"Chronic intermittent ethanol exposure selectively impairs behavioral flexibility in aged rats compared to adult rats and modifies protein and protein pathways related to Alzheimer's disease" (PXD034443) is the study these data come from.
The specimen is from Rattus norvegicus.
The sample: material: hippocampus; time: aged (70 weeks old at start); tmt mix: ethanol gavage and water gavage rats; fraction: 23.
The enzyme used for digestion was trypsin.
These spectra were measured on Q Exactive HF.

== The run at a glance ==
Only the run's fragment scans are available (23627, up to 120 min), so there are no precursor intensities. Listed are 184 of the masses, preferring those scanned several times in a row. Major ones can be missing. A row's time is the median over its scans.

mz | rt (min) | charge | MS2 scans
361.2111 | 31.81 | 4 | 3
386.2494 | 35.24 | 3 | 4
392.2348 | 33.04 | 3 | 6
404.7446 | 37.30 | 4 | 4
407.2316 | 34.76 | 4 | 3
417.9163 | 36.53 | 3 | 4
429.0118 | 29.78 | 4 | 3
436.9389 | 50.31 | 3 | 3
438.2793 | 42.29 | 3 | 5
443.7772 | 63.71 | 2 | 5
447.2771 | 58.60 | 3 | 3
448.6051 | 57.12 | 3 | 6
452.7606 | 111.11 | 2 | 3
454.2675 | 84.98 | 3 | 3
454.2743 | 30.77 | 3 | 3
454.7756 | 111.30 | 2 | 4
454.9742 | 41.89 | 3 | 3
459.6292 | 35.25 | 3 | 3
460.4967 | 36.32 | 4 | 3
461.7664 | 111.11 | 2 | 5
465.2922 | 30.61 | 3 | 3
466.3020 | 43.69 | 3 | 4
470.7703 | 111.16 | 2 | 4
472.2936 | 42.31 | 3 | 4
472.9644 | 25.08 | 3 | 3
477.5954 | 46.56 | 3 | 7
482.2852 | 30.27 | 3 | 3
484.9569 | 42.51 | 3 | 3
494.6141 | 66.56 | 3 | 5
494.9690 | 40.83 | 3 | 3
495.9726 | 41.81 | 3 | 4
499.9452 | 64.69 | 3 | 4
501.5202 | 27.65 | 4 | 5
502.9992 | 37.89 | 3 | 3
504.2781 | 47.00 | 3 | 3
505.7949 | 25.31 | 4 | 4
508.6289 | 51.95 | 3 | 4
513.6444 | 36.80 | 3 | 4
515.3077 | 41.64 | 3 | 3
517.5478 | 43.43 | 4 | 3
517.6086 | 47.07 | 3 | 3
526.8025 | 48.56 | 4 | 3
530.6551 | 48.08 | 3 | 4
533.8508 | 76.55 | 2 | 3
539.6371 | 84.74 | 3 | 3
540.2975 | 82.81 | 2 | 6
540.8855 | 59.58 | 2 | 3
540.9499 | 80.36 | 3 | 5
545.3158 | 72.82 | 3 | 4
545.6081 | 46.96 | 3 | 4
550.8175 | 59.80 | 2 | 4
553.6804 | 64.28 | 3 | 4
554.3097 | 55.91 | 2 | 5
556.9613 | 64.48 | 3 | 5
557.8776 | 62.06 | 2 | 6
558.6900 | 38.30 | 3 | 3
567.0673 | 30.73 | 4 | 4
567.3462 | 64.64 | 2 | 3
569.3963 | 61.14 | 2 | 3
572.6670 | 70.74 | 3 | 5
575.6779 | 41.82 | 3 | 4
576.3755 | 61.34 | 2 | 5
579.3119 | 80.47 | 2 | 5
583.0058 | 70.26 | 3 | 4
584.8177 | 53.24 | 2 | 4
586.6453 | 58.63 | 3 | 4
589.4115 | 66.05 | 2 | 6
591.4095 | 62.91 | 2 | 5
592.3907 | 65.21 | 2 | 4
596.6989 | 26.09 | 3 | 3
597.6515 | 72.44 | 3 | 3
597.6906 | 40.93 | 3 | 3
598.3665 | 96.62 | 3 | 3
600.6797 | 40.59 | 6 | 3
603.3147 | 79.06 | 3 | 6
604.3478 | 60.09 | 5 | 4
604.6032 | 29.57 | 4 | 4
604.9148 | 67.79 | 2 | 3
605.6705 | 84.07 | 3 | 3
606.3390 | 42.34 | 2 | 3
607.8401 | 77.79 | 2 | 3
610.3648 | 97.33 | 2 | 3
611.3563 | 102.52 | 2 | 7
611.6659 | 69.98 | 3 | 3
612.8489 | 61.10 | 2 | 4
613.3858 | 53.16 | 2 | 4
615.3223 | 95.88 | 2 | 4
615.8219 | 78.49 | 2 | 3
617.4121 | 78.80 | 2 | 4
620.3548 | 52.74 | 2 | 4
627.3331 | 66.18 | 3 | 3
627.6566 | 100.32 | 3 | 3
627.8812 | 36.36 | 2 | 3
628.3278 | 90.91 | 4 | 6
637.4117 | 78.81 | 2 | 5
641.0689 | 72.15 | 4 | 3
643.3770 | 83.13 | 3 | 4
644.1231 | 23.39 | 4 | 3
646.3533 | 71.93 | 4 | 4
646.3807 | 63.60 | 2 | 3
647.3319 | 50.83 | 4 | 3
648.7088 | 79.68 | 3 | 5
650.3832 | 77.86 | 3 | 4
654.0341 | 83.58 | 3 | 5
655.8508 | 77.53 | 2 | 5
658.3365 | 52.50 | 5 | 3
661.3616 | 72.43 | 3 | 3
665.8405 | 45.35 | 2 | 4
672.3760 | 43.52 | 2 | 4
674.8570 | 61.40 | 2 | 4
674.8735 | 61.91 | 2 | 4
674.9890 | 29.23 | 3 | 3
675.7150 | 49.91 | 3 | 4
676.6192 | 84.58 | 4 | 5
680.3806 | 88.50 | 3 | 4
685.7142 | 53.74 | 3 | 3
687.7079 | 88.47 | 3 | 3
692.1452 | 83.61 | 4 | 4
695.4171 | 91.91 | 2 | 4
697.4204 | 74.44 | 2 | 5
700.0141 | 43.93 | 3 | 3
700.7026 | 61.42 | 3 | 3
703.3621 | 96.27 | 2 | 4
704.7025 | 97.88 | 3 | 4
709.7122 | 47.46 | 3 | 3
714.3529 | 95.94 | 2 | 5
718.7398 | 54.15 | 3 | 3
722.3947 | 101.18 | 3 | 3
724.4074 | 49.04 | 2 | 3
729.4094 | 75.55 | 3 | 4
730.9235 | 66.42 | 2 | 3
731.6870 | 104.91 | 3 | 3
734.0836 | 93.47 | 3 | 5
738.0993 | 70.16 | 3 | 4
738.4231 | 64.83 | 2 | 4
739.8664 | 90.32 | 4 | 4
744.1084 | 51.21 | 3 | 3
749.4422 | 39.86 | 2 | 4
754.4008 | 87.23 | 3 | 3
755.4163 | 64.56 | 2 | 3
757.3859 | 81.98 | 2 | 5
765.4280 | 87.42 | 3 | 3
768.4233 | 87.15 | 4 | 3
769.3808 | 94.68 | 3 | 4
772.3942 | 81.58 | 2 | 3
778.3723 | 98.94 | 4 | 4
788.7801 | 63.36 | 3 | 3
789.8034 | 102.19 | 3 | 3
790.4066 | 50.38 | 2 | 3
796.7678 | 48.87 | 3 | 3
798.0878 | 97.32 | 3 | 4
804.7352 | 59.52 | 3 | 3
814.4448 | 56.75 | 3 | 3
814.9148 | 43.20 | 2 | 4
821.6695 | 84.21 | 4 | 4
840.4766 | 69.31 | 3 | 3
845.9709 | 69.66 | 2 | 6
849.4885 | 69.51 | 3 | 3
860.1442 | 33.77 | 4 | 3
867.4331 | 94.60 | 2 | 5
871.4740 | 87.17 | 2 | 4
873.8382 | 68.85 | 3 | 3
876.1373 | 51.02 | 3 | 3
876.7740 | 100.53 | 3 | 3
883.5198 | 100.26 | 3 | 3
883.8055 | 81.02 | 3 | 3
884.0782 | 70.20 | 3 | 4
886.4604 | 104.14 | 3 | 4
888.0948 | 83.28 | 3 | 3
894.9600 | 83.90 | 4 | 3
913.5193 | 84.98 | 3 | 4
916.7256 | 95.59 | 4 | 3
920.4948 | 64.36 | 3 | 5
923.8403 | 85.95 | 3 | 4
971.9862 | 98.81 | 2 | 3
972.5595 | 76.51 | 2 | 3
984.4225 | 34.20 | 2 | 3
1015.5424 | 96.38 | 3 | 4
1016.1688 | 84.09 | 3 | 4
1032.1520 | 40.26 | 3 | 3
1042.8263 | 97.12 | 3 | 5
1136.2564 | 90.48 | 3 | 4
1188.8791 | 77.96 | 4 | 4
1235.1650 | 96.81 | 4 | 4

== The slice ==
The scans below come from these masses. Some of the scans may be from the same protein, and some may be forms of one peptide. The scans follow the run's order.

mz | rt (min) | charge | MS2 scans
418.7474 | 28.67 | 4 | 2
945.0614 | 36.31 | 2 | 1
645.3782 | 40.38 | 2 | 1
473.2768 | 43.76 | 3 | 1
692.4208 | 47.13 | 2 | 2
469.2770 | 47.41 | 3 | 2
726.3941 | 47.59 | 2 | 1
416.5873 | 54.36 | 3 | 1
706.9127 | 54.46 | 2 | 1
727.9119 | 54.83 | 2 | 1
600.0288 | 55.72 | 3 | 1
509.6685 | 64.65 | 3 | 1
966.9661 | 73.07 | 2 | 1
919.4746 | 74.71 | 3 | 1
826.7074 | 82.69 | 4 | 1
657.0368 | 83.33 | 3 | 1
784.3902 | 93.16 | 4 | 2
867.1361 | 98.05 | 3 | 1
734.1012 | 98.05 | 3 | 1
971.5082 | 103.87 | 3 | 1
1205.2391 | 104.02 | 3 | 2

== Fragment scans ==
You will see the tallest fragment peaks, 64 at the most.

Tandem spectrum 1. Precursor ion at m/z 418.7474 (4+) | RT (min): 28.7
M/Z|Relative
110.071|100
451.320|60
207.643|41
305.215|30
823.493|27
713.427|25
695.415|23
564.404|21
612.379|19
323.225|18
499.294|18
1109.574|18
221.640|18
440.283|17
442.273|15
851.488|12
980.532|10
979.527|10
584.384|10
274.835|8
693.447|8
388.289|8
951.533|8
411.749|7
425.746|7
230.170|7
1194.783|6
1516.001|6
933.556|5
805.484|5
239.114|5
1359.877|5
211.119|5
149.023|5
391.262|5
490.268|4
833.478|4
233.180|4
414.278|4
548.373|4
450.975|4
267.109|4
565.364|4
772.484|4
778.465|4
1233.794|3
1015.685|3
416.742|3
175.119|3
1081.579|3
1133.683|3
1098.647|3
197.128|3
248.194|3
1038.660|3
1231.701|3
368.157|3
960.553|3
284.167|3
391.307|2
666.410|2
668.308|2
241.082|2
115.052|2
ID: (tmtpro)-HGLTHEELK(tmtpro) (0.99)
Source protein: Thyroid hormone receptor-associated protein 3 (Thrap3, Q5M7V8)
Peaks accounted for:
110.071 → imm(H)
211.119 → internal TH-CO
221.640 → b1++
239.114 → internal TH
267.109 → internal HE
284.167 → b5+++
305.215 → tag ion
368.157 → internal THE
411.749 → y4++
414.278 → a1
416.742 → b5-H2O++
425.746 → b5++
442.273 → b1
451.320 → y1
490.268 → b6++
499.294 → b2
564.404 → y2
584.384 → a3
612.379 → b3
693.447 → y3
695.415 → b4-H2O
713.427 → b4
951.533 → a6
979.527 → b6
980.532 → b6 M+1

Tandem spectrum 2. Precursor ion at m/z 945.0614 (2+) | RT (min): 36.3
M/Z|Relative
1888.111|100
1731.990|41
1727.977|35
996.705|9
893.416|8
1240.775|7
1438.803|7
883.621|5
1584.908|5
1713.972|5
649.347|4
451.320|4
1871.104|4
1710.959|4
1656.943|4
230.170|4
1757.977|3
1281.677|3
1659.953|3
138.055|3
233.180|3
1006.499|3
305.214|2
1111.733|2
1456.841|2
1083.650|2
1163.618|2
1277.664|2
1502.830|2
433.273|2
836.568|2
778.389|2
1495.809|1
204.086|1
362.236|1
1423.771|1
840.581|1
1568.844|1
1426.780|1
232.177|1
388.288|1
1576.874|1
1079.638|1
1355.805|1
ID: (tmtpro)-GATDEDIK(tmtpro)K(tmtpro) (0.99)
Source protein: DnaJ (Hsp40) homolog, subfamily B, member 4 (Dnajb4, A0A9K3Y755)
Peaks accounted for:
305.214 → tag ion
362.236 → b1
433.273 → b2
451.320 → y1
649.347 → b4
778.389 → b5
883.621 → y2
893.416 → b6
996.705 → y3
1006.499 → b7
1111.733 → y4
1240.775 → y5
1355.805 → y6
1438.803 → b8
1456.841 → y7

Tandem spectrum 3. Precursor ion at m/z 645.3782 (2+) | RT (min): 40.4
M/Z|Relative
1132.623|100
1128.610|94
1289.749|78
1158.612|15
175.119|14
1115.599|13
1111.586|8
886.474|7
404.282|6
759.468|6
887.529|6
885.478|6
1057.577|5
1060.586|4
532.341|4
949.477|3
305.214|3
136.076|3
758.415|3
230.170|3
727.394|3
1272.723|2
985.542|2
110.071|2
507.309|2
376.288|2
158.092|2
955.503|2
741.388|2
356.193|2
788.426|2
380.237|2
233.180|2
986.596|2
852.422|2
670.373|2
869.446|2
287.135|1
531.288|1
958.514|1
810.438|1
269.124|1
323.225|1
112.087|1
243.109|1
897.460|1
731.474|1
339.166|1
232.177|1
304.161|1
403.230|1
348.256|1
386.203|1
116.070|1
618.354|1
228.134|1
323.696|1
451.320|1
ID: (tmtpro)-VQNLQVER (0.90)
Source protein: Calmin (Clmn, A0A8I5ZQ75)
Peaks accounted for:
112.087 → imm(R-NH3)
158.092 → y1-NH3
175.119 → y1
287.135 → y2-NH3
304.161 → y2
305.214 → tag ion
376.288 → a1
386.203 → y3-NH3
403.230 → y3
404.282 → b1
531.288 → y4
532.341 → b2
731.474 → a4
741.388 → y6-NH3
758.415 → y6
759.468 → b4
869.446 → y7-NH3
886.474 → y7
887.529 → b5
986.596 → b6
1289.749 → precursor

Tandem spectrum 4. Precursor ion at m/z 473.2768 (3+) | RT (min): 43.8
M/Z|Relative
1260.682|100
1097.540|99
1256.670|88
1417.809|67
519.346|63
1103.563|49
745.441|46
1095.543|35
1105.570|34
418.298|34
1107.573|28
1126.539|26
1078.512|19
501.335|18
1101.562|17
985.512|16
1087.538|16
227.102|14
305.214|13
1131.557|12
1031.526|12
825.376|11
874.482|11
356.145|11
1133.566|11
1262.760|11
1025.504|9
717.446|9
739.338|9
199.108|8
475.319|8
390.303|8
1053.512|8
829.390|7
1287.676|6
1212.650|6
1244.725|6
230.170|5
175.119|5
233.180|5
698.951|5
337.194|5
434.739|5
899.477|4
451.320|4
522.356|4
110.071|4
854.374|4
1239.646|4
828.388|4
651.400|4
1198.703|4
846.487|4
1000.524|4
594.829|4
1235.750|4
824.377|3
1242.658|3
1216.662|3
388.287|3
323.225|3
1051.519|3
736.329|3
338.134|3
ID: (tmtpro)-ITPEEAK(tmtpro) with a sodium ion in place of a proton (+21.982 Da); the site is not settled (0.90)
Source protein: Small ribosomal subunit protein eS4 (Rps4x, P62703)
Peaks accounted for:
305.214 → tag ion
337.194 → y3++
390.303 → a1
418.298 → b1
451.320 → y1
501.335 → b2-H2O
519.346 → b2
522.356 → y2
717.446 → a4
745.441 → b4
899.477 → y5
1000.524 → y6
1417.809 → precursor

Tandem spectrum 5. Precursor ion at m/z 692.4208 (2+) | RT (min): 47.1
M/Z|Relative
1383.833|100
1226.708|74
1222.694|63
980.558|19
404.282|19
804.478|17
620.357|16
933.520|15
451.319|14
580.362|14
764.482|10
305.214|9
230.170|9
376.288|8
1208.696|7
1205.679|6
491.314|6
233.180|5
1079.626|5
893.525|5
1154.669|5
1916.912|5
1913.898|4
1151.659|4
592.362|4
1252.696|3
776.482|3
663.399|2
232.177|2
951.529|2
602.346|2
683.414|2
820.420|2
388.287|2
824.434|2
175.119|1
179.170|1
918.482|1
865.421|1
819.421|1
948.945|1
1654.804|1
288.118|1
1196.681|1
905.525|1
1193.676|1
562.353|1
ID: (tmtpro)-VSEAIEK(tmtpro) (0.99)
Source protein: Serine/threonine-protein phosphatase 2A activator (Ptpa, F7FF51)
Peaks accounted for:
288.118 → internal SEA
305.214 → tag ion
376.288 → a1
404.282 → b1
451.319 → y1
491.314 → b2
562.353 → y2-H2O
580.362 → y2
592.362 → a3
602.346 → b3-H2O
620.357 → b3
683.414 → precursor-H2O++
764.482 → y4
776.482 → a5
804.478 → b5
893.525 → y5
905.525 → a6
933.520 → b6
980.558 → y6
1383.833 → precursor

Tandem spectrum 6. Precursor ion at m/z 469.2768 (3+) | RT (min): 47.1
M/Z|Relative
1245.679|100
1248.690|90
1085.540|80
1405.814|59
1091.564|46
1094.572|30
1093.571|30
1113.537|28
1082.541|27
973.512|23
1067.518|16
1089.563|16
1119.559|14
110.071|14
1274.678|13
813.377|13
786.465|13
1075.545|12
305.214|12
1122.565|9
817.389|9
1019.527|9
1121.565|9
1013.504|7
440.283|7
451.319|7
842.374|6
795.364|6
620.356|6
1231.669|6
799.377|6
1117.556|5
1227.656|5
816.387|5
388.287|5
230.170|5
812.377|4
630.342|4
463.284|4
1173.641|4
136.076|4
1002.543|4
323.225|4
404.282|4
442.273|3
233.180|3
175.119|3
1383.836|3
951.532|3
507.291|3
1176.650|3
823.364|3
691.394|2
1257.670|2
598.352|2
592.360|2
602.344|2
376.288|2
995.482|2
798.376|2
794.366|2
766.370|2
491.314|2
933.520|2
ID: (tmtpro)-VSEAIEK(tmtpro) with a sodium ion in place of a proton (+21.982 Da); the site is not settled (0.40)
Source protein: Serine/threonine-protein phosphatase 2A activator (Ptpa, F7FF51), if the peptide is right
Peaks accounted for:
305.214 → tag ion
376.288 → a1
404.282 → b1
451.319 → y1
491.314 → b2
592.360 → a3
602.344 → y2
620.356 → b3
691.394 → b4
786.465 → y4
1002.543 → y6
1405.814 → precursor

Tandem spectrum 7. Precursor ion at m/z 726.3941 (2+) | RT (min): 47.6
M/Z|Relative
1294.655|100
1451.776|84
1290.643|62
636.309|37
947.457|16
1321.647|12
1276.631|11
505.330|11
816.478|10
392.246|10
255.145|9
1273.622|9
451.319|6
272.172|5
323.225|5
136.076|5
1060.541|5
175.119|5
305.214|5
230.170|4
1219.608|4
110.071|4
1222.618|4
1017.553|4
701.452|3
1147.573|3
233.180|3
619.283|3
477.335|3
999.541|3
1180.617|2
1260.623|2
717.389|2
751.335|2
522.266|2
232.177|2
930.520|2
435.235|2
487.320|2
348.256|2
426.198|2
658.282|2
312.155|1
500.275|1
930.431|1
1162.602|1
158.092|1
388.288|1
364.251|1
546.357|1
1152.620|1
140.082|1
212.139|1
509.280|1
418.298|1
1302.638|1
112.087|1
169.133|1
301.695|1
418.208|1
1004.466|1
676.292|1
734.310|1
ID: (tmtpro)-SLPVDNSYPR (0.99)
Source protein: Calmin (Clmn, A0A8I5ZQ75)
Peaks accounted for:
112.087 → imm(R-NH3)
136.076 → imm(Y)
158.092 → y1-NH3
175.119 → y1
255.145 → y2-NH3
272.172 → y2
305.214 → tag ion
312.155 → internal PVD
364.251 → a1
392.246 → b1
418.208 → y3-NH3
426.198 → internal PVDN
435.235 → y3
477.335 → a2
487.320 → b2-H2O
505.330 → b2
522.266 → y4
619.283 → y5-NH3
636.309 → y5
676.292 → internal PVDNSY
701.452 → b4
717.389 → precursor-H2O++
734.310 → y6-NH3
751.335 → y6
816.478 → b5
930.431 → y8-NH3
930.520 → b6
947.457 → y8
999.541 → b7-H2O
1017.553 → b7
1060.541 → y9
1152.620 → a8
1162.602 → b8-H2O
1180.617 → b8
1451.776 → precursor

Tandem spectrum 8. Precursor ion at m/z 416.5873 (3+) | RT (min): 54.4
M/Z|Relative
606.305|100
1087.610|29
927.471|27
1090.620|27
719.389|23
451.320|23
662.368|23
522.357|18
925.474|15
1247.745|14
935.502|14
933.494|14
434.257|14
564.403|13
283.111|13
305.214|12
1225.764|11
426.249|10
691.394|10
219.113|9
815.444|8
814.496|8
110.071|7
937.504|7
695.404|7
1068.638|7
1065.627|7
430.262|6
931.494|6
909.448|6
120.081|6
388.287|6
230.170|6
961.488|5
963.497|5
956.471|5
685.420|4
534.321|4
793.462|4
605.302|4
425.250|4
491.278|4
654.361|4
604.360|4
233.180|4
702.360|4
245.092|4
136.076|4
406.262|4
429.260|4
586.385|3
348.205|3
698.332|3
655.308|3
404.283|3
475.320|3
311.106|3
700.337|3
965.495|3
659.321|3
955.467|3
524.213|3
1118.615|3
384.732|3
ID: not identified

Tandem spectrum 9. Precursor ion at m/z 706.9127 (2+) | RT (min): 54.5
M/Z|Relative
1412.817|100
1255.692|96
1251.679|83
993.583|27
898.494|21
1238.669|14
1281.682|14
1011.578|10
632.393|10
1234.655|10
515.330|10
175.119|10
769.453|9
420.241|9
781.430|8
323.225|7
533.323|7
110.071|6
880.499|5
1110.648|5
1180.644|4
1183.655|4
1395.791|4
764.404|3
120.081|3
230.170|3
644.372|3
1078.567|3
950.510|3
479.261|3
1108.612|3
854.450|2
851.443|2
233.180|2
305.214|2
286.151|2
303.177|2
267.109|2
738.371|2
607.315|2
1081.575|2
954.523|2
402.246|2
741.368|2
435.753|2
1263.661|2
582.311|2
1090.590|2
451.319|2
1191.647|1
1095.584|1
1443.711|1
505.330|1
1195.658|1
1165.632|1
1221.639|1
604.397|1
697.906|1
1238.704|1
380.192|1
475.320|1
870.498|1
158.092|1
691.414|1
ID: (tmtpro)-DLVHELVQR (0.99)
Source protein: TNF alpha induced protein 8 like 3 (Tnfaip8l3, F1LX20)
Peaks accounted for:
110.071 → imm(H)
158.092 → y1-NH3
175.119 → y1
286.151 → y2-NH3
303.177 → y2
305.214 → tag ion
380.192 → internal HEL
402.246 → y3
420.241 → b1
479.261 → internal LVHE
505.330 → a2
515.330 → y4
533.323 → b2
604.397 → a3
632.393 → b3
644.372 → y5
697.906 → precursor-H2O++
764.404 → y6-NH3
769.453 → b4
781.430 → y6
870.498 → a5
880.499 → y7
898.494 → b5
993.583 → y8
1011.578 → b6
1110.648 → b7
1238.704 → b8
1412.817 → precursor

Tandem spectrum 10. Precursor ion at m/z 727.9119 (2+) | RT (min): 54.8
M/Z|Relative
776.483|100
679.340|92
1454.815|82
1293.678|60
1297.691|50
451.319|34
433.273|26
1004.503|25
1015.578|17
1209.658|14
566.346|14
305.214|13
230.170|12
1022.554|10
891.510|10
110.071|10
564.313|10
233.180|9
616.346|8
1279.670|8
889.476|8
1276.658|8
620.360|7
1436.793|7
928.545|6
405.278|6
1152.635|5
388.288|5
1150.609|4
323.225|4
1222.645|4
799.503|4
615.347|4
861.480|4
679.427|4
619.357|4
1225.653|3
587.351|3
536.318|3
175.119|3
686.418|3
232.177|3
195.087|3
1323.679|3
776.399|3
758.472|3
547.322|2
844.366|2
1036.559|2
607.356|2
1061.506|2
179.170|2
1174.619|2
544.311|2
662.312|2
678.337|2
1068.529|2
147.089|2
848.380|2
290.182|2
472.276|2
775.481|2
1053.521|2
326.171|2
ID: (tmtpro)-QMDPLDK(tmtpro) (0.99)
Source protein: Disks large-associated protein 1 (Dlgap1, P97836)
Peaks accounted for:
305.214 → tag ion
326.171 → internal DPL
405.278 → a1
433.273 → b1
451.319 → y1
536.318 → a2
564.313 → b2
566.346 → y2
662.312 → b3-NH3
679.340 → b3
679.427 → y3
758.472 → y4-H2O
776.399 → b4
776.483 → y4
861.480 → a5
889.476 → b5
891.510 → y5
1004.503 → b6
1022.554 → y6
1454.815 → precursor

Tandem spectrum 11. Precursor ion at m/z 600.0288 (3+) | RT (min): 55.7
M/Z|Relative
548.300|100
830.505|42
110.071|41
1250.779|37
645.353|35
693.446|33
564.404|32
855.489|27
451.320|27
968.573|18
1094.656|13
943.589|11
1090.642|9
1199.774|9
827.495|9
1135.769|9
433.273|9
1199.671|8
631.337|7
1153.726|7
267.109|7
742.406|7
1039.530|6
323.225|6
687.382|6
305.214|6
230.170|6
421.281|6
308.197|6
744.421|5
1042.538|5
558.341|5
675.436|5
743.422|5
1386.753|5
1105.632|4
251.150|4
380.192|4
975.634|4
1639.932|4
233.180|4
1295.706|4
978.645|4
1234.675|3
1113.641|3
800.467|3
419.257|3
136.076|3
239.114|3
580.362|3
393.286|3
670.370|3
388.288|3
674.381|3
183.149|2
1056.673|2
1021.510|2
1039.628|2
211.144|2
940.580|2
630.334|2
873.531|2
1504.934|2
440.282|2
ID: (tmtpro)-QDPPIIHELK(tmtpro) (0.99)
Source protein: DnaJ (Hsp40) homolog, subfamily B, member 4 (Dnajb4, A0A9K3Y755)
Peaks accounted for:
110.071 → imm(H)
183.149 → internal PI-CO
211.144 → internal PI
239.114 → internal HE-CO
251.150 → internal IH
267.109 → internal HE
305.214 → tag ion
308.197 → internal PPI
380.192 → internal IHE
421.281 → internal PPII
433.273 → b1
451.320 → y1
548.300 → b2
558.341 → internal PPIIH
564.404 → y2
645.353 → b3
674.381 → b9++
675.436 → y3-H2O
687.382 → internal PPIIHE
693.446 → y3
742.406 → b4
827.495 → a5
830.505 → y4
855.489 → b5
940.580 → a6
943.589 → y5
968.573 → b6
1056.673 → y6
1105.632 → b7
1153.726 → y7
1234.675 → b8
1250.779 → y8

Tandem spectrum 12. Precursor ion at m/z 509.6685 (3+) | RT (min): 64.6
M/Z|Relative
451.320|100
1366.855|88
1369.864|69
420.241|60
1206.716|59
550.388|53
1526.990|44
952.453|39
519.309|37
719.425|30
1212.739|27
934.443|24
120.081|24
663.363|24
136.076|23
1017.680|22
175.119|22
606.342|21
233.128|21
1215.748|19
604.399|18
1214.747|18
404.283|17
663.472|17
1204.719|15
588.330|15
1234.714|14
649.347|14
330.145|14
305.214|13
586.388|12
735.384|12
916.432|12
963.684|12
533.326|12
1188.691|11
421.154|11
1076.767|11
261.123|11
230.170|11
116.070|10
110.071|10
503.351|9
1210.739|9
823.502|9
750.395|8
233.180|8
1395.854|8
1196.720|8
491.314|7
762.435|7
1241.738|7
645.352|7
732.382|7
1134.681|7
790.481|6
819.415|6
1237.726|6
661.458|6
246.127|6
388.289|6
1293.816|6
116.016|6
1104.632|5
ID: (tmtpro)-K(tmtpro)LLLFER (0.75) / (tmtpro)-VVTLM(ox)LVK(tmtpro) (0.10)
Source protein: Vacuolar protein sorting-associated protein 41 homolog (Vps41, A0A8I5ZWM9), if the peptide is right
Fragments explained for the first candidate:
120.081 → imm(F)
175.119 → y1
305.214 → tag ion
790.481 → y6
963.684 → b3
1076.767 → b4
1526.990 → precursor

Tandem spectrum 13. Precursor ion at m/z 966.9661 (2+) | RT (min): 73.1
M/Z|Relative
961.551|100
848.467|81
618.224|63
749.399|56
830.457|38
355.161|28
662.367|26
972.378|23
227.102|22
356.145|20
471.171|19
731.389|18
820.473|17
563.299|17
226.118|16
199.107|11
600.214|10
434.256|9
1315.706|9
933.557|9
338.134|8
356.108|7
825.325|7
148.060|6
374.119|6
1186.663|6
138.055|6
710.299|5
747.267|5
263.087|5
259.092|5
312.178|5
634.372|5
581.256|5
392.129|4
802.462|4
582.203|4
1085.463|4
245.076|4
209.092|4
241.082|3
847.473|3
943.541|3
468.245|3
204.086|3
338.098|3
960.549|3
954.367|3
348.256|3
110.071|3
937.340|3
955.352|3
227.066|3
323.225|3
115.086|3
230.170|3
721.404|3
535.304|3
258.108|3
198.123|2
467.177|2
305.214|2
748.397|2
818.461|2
ID: (tmtpro)-EEVSVLPQEPEEDE (0.99)
Source protein: Inactive dipeptidyl peptidase 10 (Dpp10, Q6Q629)
Peaks accounted for:
148.060 → y1
198.123 → internal PQ-CO
199.107 → internal EP-CO
209.092 → internal EP-H2O
226.118 → internal PQ
227.102 → internal EP
241.082 → internal EE-H2O
245.076 → y2-H2O
258.108 → internal QE
259.092 → internal EE
263.087 → y2
305.214 → tag ion
338.134 → internal EPE-H2O
355.161 → internal PQE
356.145 → internal EPE
374.119 → y3-H2O
392.129 → y3
434.256 → b1
468.245 → internal LPQE
471.171 → internal PEED
535.304 → a2
563.299 → b2
581.256 → internal PQEPE
600.214 → y5-H2O
618.224 → y5
634.372 → a3
662.367 → b3
710.299 → internal PQEPEE
721.404 → a4
731.389 → b4-H2O
747.267 → y6
749.399 → b4
820.473 → a5
830.457 → b5-H2O
848.467 → b5
933.557 → a6
943.541 → b6-H2O
954.367 → y8-H2O
955.352 → y8-NH3
961.551 → b6
972.378 → y8
1085.463 → y9
1186.663 → b8
1315.706 → b9

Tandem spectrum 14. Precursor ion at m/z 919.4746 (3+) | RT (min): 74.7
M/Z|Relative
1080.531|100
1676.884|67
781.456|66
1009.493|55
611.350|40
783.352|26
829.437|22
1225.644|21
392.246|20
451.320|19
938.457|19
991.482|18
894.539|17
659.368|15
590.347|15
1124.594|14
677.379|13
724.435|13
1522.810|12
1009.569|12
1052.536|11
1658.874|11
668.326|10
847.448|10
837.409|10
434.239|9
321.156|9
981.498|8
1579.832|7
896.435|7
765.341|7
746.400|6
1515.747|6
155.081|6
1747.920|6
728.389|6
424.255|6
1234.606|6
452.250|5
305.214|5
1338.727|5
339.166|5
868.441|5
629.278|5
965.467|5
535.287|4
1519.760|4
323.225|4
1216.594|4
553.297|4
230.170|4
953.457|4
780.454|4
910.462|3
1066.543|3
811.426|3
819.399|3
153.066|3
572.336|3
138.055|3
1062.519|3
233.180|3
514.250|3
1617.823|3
ID: (tmtpro)-SPTSC(cam)TAAPGPSLTDDIGLC(cam)K(tmtpro) (0.99)
Source protein: Eukaryotic translation initiation factor 4 gamma, 3 (Eif4g3, A0A8I6A378)
Peaks accounted for:
155.081 → internal PG
305.214 → tag ion
339.166 → internal PGPS
392.246 → b1
451.320 → y1
452.250 → internal PGPSL
514.250 → internal PSLTD
553.297 → internal PGPSLT
572.336 → b3-H2O
590.347 → b3
611.350 → y2
629.278 → internal PSLTDD
659.368 → b4-H2O
677.379 → b4
724.435 → y3
781.456 → y4
819.399 → b5-H2O
837.409 → b5
894.539 → y5
910.462 → a6
938.457 → b6
981.498 → a7
991.482 → b7-H2O
1009.493 → b7
1009.569 → y6
1052.536 → a8
1062.519 → b8-H2O
1080.531 → b8
1124.594 → y7
1216.594 → b10-H2O
1225.644 → y8
1234.606 → b10
1338.727 → y9
1522.810 → y11
1579.832 → y12
1658.874 → y13-H2O
1676.884 → y13
1747.920 → y14

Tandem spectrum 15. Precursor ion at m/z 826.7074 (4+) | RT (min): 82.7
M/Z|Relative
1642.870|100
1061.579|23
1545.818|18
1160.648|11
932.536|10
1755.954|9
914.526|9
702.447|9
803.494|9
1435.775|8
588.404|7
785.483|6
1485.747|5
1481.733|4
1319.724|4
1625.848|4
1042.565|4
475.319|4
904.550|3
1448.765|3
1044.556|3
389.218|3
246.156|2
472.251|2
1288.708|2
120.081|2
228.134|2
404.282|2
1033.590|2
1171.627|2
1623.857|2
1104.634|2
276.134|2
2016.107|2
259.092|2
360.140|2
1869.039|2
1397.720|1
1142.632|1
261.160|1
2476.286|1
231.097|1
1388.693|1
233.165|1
ID: (tmtpro)-VAINTEEVQFLIPPESQAEK(tmtpro)PEAR (0.99)
Source protein: Coiled-coil domain-containing protein 32 (Ccdc32, Q561K4)
Peaks accounted for:
120.081 → imm(F)
228.134 → internal IN
231.097 → internal TE
233.165 → internal FL-CO
246.156 → y2
259.092 → internal EE
261.160 → internal FL
276.134 → internal QF
360.140 → internal TEE
389.218 → internal QFL
404.282 → b1
472.251 → y4
475.319 → b2
588.404 → b3
702.447 → b4
785.483 → b5-H2O
803.494 → b5
904.550 → y5
914.526 → b6-H2O
932.536 → b6
1033.590 → y6
1044.556 → b7-NH3
1061.579 → b7
1104.634 → y7
1142.632 → b8-H2O
1160.648 → b8
1288.708 → b9
1319.724 → y9
1435.775 → b10
1448.765 → y10
1545.818 → y11
1625.848 → y12-NH3
1642.870 → y12
1755.954 → y13
1869.039 → y14
2016.107 → y15

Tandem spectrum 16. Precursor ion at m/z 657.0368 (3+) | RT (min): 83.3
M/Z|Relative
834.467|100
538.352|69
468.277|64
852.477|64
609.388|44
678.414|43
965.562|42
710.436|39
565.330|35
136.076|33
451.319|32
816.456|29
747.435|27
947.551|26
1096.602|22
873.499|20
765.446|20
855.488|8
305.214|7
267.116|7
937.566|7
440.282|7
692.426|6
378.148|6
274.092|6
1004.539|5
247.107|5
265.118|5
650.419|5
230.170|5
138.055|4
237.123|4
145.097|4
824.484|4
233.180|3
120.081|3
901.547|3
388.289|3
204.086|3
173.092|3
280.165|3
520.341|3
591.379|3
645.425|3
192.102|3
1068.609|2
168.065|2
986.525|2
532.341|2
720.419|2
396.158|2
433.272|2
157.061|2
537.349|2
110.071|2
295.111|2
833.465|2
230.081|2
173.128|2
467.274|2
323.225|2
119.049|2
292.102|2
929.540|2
ID: (tmtpro)-YPLSSLMYTASK(tmtpro) (0.99)
Source protein: Family with sequence similarity 169, member A (Fam169a, A0A8I6G2A6)
Peaks accounted for:
136.076 → imm(Y)
145.097 → internal TA-CO
173.092 → internal TA
237.123 → internal YT-CO
247.107 → internal YT-H2O
265.118 → internal YT
267.116 → internal MY-CO
295.111 → internal MY
305.214 → tag ion
378.148 → internal MYT-H2O
396.158 → internal MYT
440.282 → a1
451.319 → y1
468.277 → b1
520.341 → y2-H2O
538.352 → y2
565.330 → b2
591.379 → y3-H2O
609.388 → y3
650.419 → a3
678.414 → b3
692.426 → y4-H2O
710.436 → y4
747.435 → b4-H2O
765.446 → b4
824.484 → a5
834.467 → b5-H2O
852.477 → b5
855.488 → y5-H2O
873.499 → y5
937.566 → a6
947.551 → b6-H2O
965.562 → b6
986.525 → y6-H2O
1004.539 → y6
1068.609 → a7
1096.602 → b7

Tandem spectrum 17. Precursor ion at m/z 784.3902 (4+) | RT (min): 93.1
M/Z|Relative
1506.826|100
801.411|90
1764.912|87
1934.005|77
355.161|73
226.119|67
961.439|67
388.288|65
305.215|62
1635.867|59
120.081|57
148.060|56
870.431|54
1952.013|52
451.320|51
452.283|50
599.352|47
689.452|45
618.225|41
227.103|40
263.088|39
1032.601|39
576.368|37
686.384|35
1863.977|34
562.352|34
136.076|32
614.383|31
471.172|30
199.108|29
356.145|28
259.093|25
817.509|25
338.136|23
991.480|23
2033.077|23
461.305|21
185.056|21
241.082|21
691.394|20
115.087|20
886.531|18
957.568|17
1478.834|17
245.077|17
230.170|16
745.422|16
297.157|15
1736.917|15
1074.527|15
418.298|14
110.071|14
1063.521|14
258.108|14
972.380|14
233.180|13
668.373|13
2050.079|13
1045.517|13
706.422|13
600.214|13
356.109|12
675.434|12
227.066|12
Against scan 13, this peptide measures about 1201.61 Da heavier. The peaks in common include that scan's y1, y2, y5 and y8. Moved by the same mass: that scan's b1 to 1635.867 (b8 here), b2 to 1764.912 (b9 here), b3 to 1863.977 (b10 here), b5 to 2050.079 (b12 here).
ID: (tmtpro)-FFSDC(cam)LK(tmtpro)EEVSVLPQEPEEDE (0.99)
Source protein: Inactive dipeptidyl peptidase 10 (Dpp10, Q6Q629)
Peaks accounted for:
120.081 → imm(F)
148.060 → y1
199.108 → internal EP-CO
226.119 → internal PQ
227.103 → internal EP
241.082 → internal EE-H2O
245.077 → y2-H2O
258.108 → internal QE
259.093 → internal EE
263.088 → y2
305.215 → tag ion
338.136 → internal EPE-H2O
355.161 → internal PQE
356.145 → internal EPE
452.283 → b1
471.172 → internal PEED
562.352 → internal K(tmtpro)E
599.352 → b2
600.214 → y5-H2O
618.225 → y5
668.373 → b3-H2O
675.434 → internal LK(tmtpro)E
686.384 → b3
691.394 → internal K(tmtpro)EE
706.422 → internal C(cam)LK(tmtpro)
801.411 → b4
961.439 → b5
972.380 → y8
1045.517 → precursor+++
1074.527 → b6
1478.834 → a7
1506.826 → b7
1635.867 → b8
1736.917 → a9
1764.912 → b9
1863.977 → b10
2050.079 → b12

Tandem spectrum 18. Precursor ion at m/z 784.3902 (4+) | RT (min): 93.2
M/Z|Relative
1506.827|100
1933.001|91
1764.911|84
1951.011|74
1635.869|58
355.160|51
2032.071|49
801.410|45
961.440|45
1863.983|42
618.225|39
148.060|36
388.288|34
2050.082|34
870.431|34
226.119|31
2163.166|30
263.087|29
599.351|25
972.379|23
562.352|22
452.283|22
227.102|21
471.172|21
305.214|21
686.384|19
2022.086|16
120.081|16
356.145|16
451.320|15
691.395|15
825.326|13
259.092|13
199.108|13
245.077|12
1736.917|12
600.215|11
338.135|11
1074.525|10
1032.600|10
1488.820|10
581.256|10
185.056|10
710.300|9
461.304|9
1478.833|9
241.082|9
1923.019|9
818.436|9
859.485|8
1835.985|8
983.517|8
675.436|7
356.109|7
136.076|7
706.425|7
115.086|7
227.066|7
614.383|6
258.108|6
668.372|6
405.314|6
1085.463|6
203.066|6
Same precursor as scan 17 and at about the same time. The peaks in common include that scan's b8, b9, b10, b12, y1, y2, y5 and y8.
ID: (tmtpro)-FFSDC(cam)LK(tmtpro)EEVSVLPQEPEEDE (0.99)
Source protein: Inactive dipeptidyl peptidase 10 (Dpp10, Q6Q629)
Peaks accounted for:
120.081 → imm(F)
148.060 → y1
185.056 → internal SD-H2O
199.108 → internal EP-CO
203.066 → internal SD
226.119 → internal PQ
227.102 → internal EP
241.082 → internal EE-H2O
245.077 → y2-H2O
258.108 → internal QE
259.092 → internal EE
263.087 → y2
305.214 → tag ion
338.135 → internal EPE-H2O
355.160 → internal PQE
356.145 → internal EPE
452.283 → b1
471.172 → internal PEED
562.352 → internal K(tmtpro)E
581.256 → internal PQEPE
599.351 → b2
600.215 → y5-H2O
618.225 → y5
668.372 → b3-H2O
675.436 → internal LK(tmtpro)E
686.384 → b3
691.395 → internal K(tmtpro)EE
706.425 → internal C(cam)LK(tmtpro)
710.300 → internal PQEPEE
801.410 → b4
818.436 → b8++
961.440 → b5
972.379 → y8
1074.525 → b6
1085.463 → y9
1478.833 → a7
1488.820 → b7-H2O
1506.827 → b7
1635.869 → b8
1736.917 → a9
1764.911 → b9
1835.985 → a10
1863.983 → b10
1923.019 → a11
1933.001 → b11-H2O
1951.011 → b11
2022.086 → a12
2032.071 → b12-H2O
2050.082 → b12
2163.166 → b13

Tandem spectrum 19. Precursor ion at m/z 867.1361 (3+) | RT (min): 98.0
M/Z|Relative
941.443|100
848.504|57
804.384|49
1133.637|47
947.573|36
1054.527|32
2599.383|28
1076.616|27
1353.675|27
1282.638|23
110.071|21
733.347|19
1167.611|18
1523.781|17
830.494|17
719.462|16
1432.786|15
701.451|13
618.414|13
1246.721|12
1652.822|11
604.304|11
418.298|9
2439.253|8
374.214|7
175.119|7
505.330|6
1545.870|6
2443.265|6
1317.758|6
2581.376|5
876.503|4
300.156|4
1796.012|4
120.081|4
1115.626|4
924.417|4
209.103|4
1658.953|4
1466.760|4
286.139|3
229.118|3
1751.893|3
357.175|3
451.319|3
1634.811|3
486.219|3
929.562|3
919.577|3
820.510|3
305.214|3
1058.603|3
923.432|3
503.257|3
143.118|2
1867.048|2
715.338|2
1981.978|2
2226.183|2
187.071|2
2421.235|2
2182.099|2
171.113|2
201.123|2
ID: (tmtpro)-LSLTEVEGLADLIHAETEAQR (0.99)
Source protein: 5-taurinomethyluridine-[tRNA] synthase subunit GTPB3, mitochondrial (Gtpbp3, Q5PQQ1)
Peaks accounted for:
110.071 → imm(H)
143.118 → internal GL-CO
171.113 → internal GL
175.119 → y1
187.071 → internal EG
201.123 → internal SL
209.103 → internal HA
229.118 → internal EV
286.139 → internal VEG
300.156 → internal EGL
305.214 → tag ion
357.175 → internal GLAD
374.214 → y3
418.298 → b1
503.257 → y4
505.330 → b2
604.304 → y5
618.414 → b3
701.451 → b4-H2O
715.338 → y6-H2O
719.462 → b4
733.347 → y6
804.384 → y7
820.510 → a5
830.494 → b5-H2O
848.504 → b5
919.577 → a6
923.432 → y8-H2O
924.417 → y8-NH3
929.562 → b6-H2O
941.443 → y8
947.573 → b6
1054.527 → y9
1058.603 → b7-H2O
1076.616 → b7
1115.626 → b8-H2O
1133.637 → b8
1167.611 → y10
1246.721 → b9
1282.638 → y11
1317.758 → b10
1353.675 → y12
1432.786 → b11
1466.760 → y13
1523.781 → y14
1545.870 → b12
1634.811 → y15-H2O
1652.822 → y15
1658.953 → b13
1751.893 → y16
1796.012 → b14
1867.048 → b15
1981.978 → y18
2182.099 → y20
2226.183 → b18
2599.383 → precursor

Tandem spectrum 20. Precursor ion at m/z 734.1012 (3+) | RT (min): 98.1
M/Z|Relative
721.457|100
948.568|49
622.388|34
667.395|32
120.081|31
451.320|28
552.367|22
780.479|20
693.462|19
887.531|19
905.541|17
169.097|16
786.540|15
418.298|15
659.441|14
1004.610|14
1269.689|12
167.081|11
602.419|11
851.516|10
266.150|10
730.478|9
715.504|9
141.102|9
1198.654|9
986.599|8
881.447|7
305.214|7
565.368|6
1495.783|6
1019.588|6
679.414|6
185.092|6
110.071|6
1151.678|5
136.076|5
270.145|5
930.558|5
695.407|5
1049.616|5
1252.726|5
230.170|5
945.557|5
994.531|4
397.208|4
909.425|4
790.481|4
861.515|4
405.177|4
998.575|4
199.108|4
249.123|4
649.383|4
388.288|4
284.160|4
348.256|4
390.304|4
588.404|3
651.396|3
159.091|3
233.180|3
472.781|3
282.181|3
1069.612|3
ID: (tmtpro)-LFGVPSVFTPAIDTK(tmtpro) (0.99)
Source protein: Cytoplasmic tRNA 2-thiolation protein 2 (Ctu2, Q3B7U4)
Peaks accounted for:
120.081 → imm(F)
141.102 → internal PA-CO
167.081 → internal PS-H2O
169.097 → internal PA
185.092 → internal PS
199.108 → internal TP
249.123 → internal FT
266.150 → internal VPS-H2O
270.145 → internal TPA
282.181 → internal PAI
284.160 → internal VPS
305.214 → tag ion
390.304 → a1
397.208 → internal PAID
418.298 → b1
451.320 → y1
552.367 → y2
565.368 → b2
622.388 → b3
649.383 → y3-H2O
667.395 → y3
693.462 → a4
721.457 → b4
780.479 → y4
851.516 → y5
887.531 → b6-H2O
905.541 → b6
930.558 → y6-H2O
948.568 → y6
986.599 → b7-H2O
1004.610 → b7
1049.616 → y7
1151.678 → b8
1252.726 → b9

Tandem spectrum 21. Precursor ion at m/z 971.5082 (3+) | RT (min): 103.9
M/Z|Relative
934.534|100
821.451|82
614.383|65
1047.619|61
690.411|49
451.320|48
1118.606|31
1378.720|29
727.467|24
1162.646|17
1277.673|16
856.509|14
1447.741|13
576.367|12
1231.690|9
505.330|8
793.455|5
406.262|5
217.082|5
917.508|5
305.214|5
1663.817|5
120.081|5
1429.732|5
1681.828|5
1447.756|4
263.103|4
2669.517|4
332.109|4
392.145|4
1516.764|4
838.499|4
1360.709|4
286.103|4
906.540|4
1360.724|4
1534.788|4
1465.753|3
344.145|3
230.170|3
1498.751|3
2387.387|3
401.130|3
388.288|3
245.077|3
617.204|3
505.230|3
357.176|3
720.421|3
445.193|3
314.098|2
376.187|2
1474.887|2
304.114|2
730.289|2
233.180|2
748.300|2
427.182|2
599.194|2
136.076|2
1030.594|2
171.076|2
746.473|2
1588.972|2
ID: (tmtpro)-TVANMLIDDTSSEIFDELYK(tmtpro) (0.99)
Source protein: TNF alpha induced protein 8 like 3 (Tnfaip8l3, F1LX20)
Peaks accounted for:
120.081 → imm(F)
136.076 → imm(Y)
217.082 → internal DT
245.077 → internal DE
263.103 → internal FD
286.103 → internal DTS-H2O
304.114 → internal DTS
305.214 → tag ion
314.098 → internal DDT-H2O
332.109 → internal DDT
344.145 → internal IDD
376.187 → internal IFD
392.145 → internal FDE
406.262 → b1
445.193 → internal IDDT
451.320 → y1
505.230 → internal EIFD
505.330 → b2
576.367 → b3
614.383 → y2
690.411 → b4
727.467 → y3
793.455 → a5
821.451 → b5
838.499 → y4-H2O
856.509 → y4
906.540 → a6
917.508 → b6-NH3
934.534 → b6
1030.594 → b7-NH3
1047.619 → b7
1118.606 → y6
1162.646 → b8
1231.690 → y7
1277.673 → b9
1360.709 → b10-H2O
1360.724 → y8
1378.720 → b10
1447.741 → b11-H2O
1447.756 → y9
1465.753 → b11
1534.788 → y10
1663.817 → b13-H2O
1681.828 → b13

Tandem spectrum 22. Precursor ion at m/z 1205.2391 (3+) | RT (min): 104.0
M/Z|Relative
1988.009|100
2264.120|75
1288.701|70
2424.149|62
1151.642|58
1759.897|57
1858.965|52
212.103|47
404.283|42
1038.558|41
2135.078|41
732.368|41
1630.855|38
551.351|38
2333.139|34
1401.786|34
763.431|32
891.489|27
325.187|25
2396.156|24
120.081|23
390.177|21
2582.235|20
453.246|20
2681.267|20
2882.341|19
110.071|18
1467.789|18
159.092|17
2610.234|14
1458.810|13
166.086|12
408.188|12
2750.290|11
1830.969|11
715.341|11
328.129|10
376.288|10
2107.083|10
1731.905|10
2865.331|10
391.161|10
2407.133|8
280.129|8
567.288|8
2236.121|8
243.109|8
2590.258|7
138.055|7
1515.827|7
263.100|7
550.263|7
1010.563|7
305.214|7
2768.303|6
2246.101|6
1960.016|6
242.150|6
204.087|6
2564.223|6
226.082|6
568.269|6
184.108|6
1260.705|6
ID: (tmtpro)-VFPDQFIHLGGDEVEFEC(cam)WASNPNIQNF (0.99)
Source protein: Beta-hexosaminidase subunit beta (Hexb, Q6AXR4)
Peaks accounted for:
110.071 → imm(H)
120.081 → imm(F)
159.092 → imm(W)
166.086 → y1
184.108 → internal NP-CO
212.103 → internal NP
242.150 → internal IQ
243.109 → internal QN
263.100 → y2-NH3
280.129 → y2
305.214 → tag ion
325.187 → internal PNI
376.288 → a1
390.177 → y3-H2O
391.161 → y3-NH3
404.283 → b1
408.188 → y3
453.246 → internal PNIQ
551.351 → b2
567.288 → internal PNIQN
715.341 → y6-NH3
732.368 → y6
763.431 → b4
891.489 → b5
1010.563 → a6
1038.558 → b6
1151.642 → b7
1260.705 → a8
1288.701 → b8
1401.786 → b9
1458.810 → b10
1515.827 → b11
1630.855 → b12
1731.905 → a13
1759.897 → b13
1830.969 → a14
1858.965 → b14
1960.016 → a15
1988.009 → b15
2107.083 → a16
2135.078 → b16
2236.121 → a17
2246.101 → b17-H2O
2264.120 → b17
2396.156 → a18
2407.133 → b18-NH3
2424.149 → b18
2582.235 → a19
2610.234 → b19
2681.267 → b20
2750.290 → b21-H2O
2768.303 → b21
2865.331 → b22-NH3
2882.341 → b22

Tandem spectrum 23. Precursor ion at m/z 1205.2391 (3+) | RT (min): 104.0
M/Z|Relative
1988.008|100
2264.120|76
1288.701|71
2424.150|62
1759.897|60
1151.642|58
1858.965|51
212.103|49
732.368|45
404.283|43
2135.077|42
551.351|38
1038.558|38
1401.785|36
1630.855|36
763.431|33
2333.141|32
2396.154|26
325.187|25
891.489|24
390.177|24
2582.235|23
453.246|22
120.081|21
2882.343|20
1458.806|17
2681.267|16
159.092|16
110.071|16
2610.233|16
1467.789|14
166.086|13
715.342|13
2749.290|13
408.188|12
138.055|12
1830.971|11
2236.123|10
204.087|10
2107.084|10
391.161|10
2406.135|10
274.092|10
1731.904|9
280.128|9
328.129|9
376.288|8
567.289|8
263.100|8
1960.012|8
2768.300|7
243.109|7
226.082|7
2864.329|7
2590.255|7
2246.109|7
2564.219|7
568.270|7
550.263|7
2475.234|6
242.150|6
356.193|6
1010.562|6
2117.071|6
The same precursor as scan 22 and at about the same time. Recurring here: that scan's b19, b20, b21, b22, y1, y2, y3 and y6.
ID: (tmtpro)-VFPDQFIHLGGDEVEFEC(cam)WASNPNIQNF (0.99)
Source protein: Beta-hexosaminidase subunit beta (Hexb, Q6AXR4)
Peaks accounted for:
110.071 → imm(H)
120.081 → imm(F)
159.092 → imm(W)
166.086 → y1
212.103 → internal NP
242.150 → internal IQ
243.109 → internal QN
263.100 → y2-NH3
280.128 → y2
325.187 → internal PNI
356.193 → internal NIQ
376.288 → a1
390.177 → y3-H2O
391.161 → y3-NH3
404.283 → b1
408.188 → y3
453.246 → internal PNIQ
551.351 → b2
567.289 → internal PNIQN
715.342 → y6-NH3
732.368 → y6
763.431 → b4
891.489 → b5
1010.562 → a6
1038.558 → b6
1151.642 → b7
1288.701 → b8
1401.785 → b9
1458.806 → b10
1630.855 → b12
1731.904 → a13
1759.897 → b13
1830.971 → a14
1858.965 → b14
1960.012 → a15
1988.008 → b15
2107.084 → a16
2117.071 → b16-H2O
2135.077 → b16
2236.123 → a17
2246.109 → b17-H2O
2264.120 → b17
2396.154 → a18
2406.135 → b18-H2O
2424.150 → b18
2582.235 → a19
2610.233 → b19
2681.267 → b20
2768.300 → b21
2864.329 → b22-H2O
2882.343 → b22

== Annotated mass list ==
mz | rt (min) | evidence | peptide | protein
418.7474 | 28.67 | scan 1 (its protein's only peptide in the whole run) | (tmtpro)-HGLTHEELK(tmtpro) | Thrap3 (rests on one peptide)
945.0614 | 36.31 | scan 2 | (tmtpro)-GATDEDIK(tmtpro)K(tmtpro) | Dnajb4
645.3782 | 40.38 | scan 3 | (tmtpro)-VQNLQVER | Clmn
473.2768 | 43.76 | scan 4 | (tmtpro)-ITPEEAK(tmtpro) with a sodium ion in place of a proton (+21.982 Da); the site is not settled | Rps4x
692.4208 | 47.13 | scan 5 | (tmtpro)-VSEAIEK(tmtpro) | Ptpa
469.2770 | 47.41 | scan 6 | (tmtpro)-VSEAIEK(tmtpro) plus a sodium ion in place of a proton (+21.982 Da), site not determined (only a guess) | Ptpa, if the peptide is right
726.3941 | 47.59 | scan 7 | (tmtpro)-SLPVDNSYPR | Clmn
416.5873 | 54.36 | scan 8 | not assigned | -
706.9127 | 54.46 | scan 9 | (tmtpro)-DLVHELVQR | Tnfaip8l3
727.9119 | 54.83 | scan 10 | (tmtpro)-QMDPLDK(tmtpro) | Dlgap1
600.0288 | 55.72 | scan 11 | (tmtpro)-QDPPIIHELK(tmtpro) | Dnajb4
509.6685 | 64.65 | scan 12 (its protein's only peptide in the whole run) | (tmtpro)-K(tmtpro)LLLFER (uncertain) | Vps41, if the peptide is right (rests on one peptide)
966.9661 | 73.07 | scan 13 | (tmtpro)-EEVSVLPQEPEEDE | Dpp10
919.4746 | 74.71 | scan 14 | (tmtpro)-SPTSC(cam)TAAPGPSLTDDIGLC(cam)K(tmtpro) | Eif4g3
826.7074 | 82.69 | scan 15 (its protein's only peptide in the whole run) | (tmtpro)-VAINTEEVQFLIPPESQAEK(tmtpro)PEAR | Ccdc32 (rests on one peptide)
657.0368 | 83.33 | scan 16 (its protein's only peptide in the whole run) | (tmtpro)-YPLSSLMYTASK(tmtpro) | Fam169a (rests on one peptide)
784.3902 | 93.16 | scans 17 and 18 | (tmtpro)-FFSDC(cam)LK(tmtpro)EEVSVLPQEPEEDE | Dpp10
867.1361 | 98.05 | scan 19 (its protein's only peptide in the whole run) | (tmtpro)-LSLTEVEGLADLIHAETEAQR | Gtpbp3 (rests on one peptide)
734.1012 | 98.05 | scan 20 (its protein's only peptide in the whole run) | (tmtpro)-LFGVPSVFTPAIDTK(tmtpro) | Ctu2 (rests on one peptide)
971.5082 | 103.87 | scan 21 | (tmtpro)-TVANMLIDDTSSEIFDELYK(tmtpro) | Tnfaip8l3
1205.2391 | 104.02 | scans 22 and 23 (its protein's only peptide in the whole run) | (tmtpro)-VFPDQFIHLGGDEVEFEC(cam)WASNPNIQNF | Hexb (rests on one peptide)

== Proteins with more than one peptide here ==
- Scans 2 and 11: 2 peptides of DnaJ (Hsp40) homolog, subfamily B, member 4 (Dnajb4, A0A9K3Y755). These scans cover residues 14-22 and 156-165 of its 337 residues.
- Scans 3 and 7: 2 peptides of Calmin (Clmn, A0A8I5ZQ75). These scans cover residues 23-30 and 801-810 of its 1079 residues.
- Scans 9 and 21: 2 peptides of TNF alpha induced protein 8 like 3 (Tnfaip8l3, F1LX20). These scans cover residues 70-89 and 170-178 of its 231 residues.
- Scans 13, 17 and 18: 2 peptides of Inactive dipeptidyl peptidase 10 (Dpp10, Q6Q629). These scans cover residues 776-796 of its 796 residues.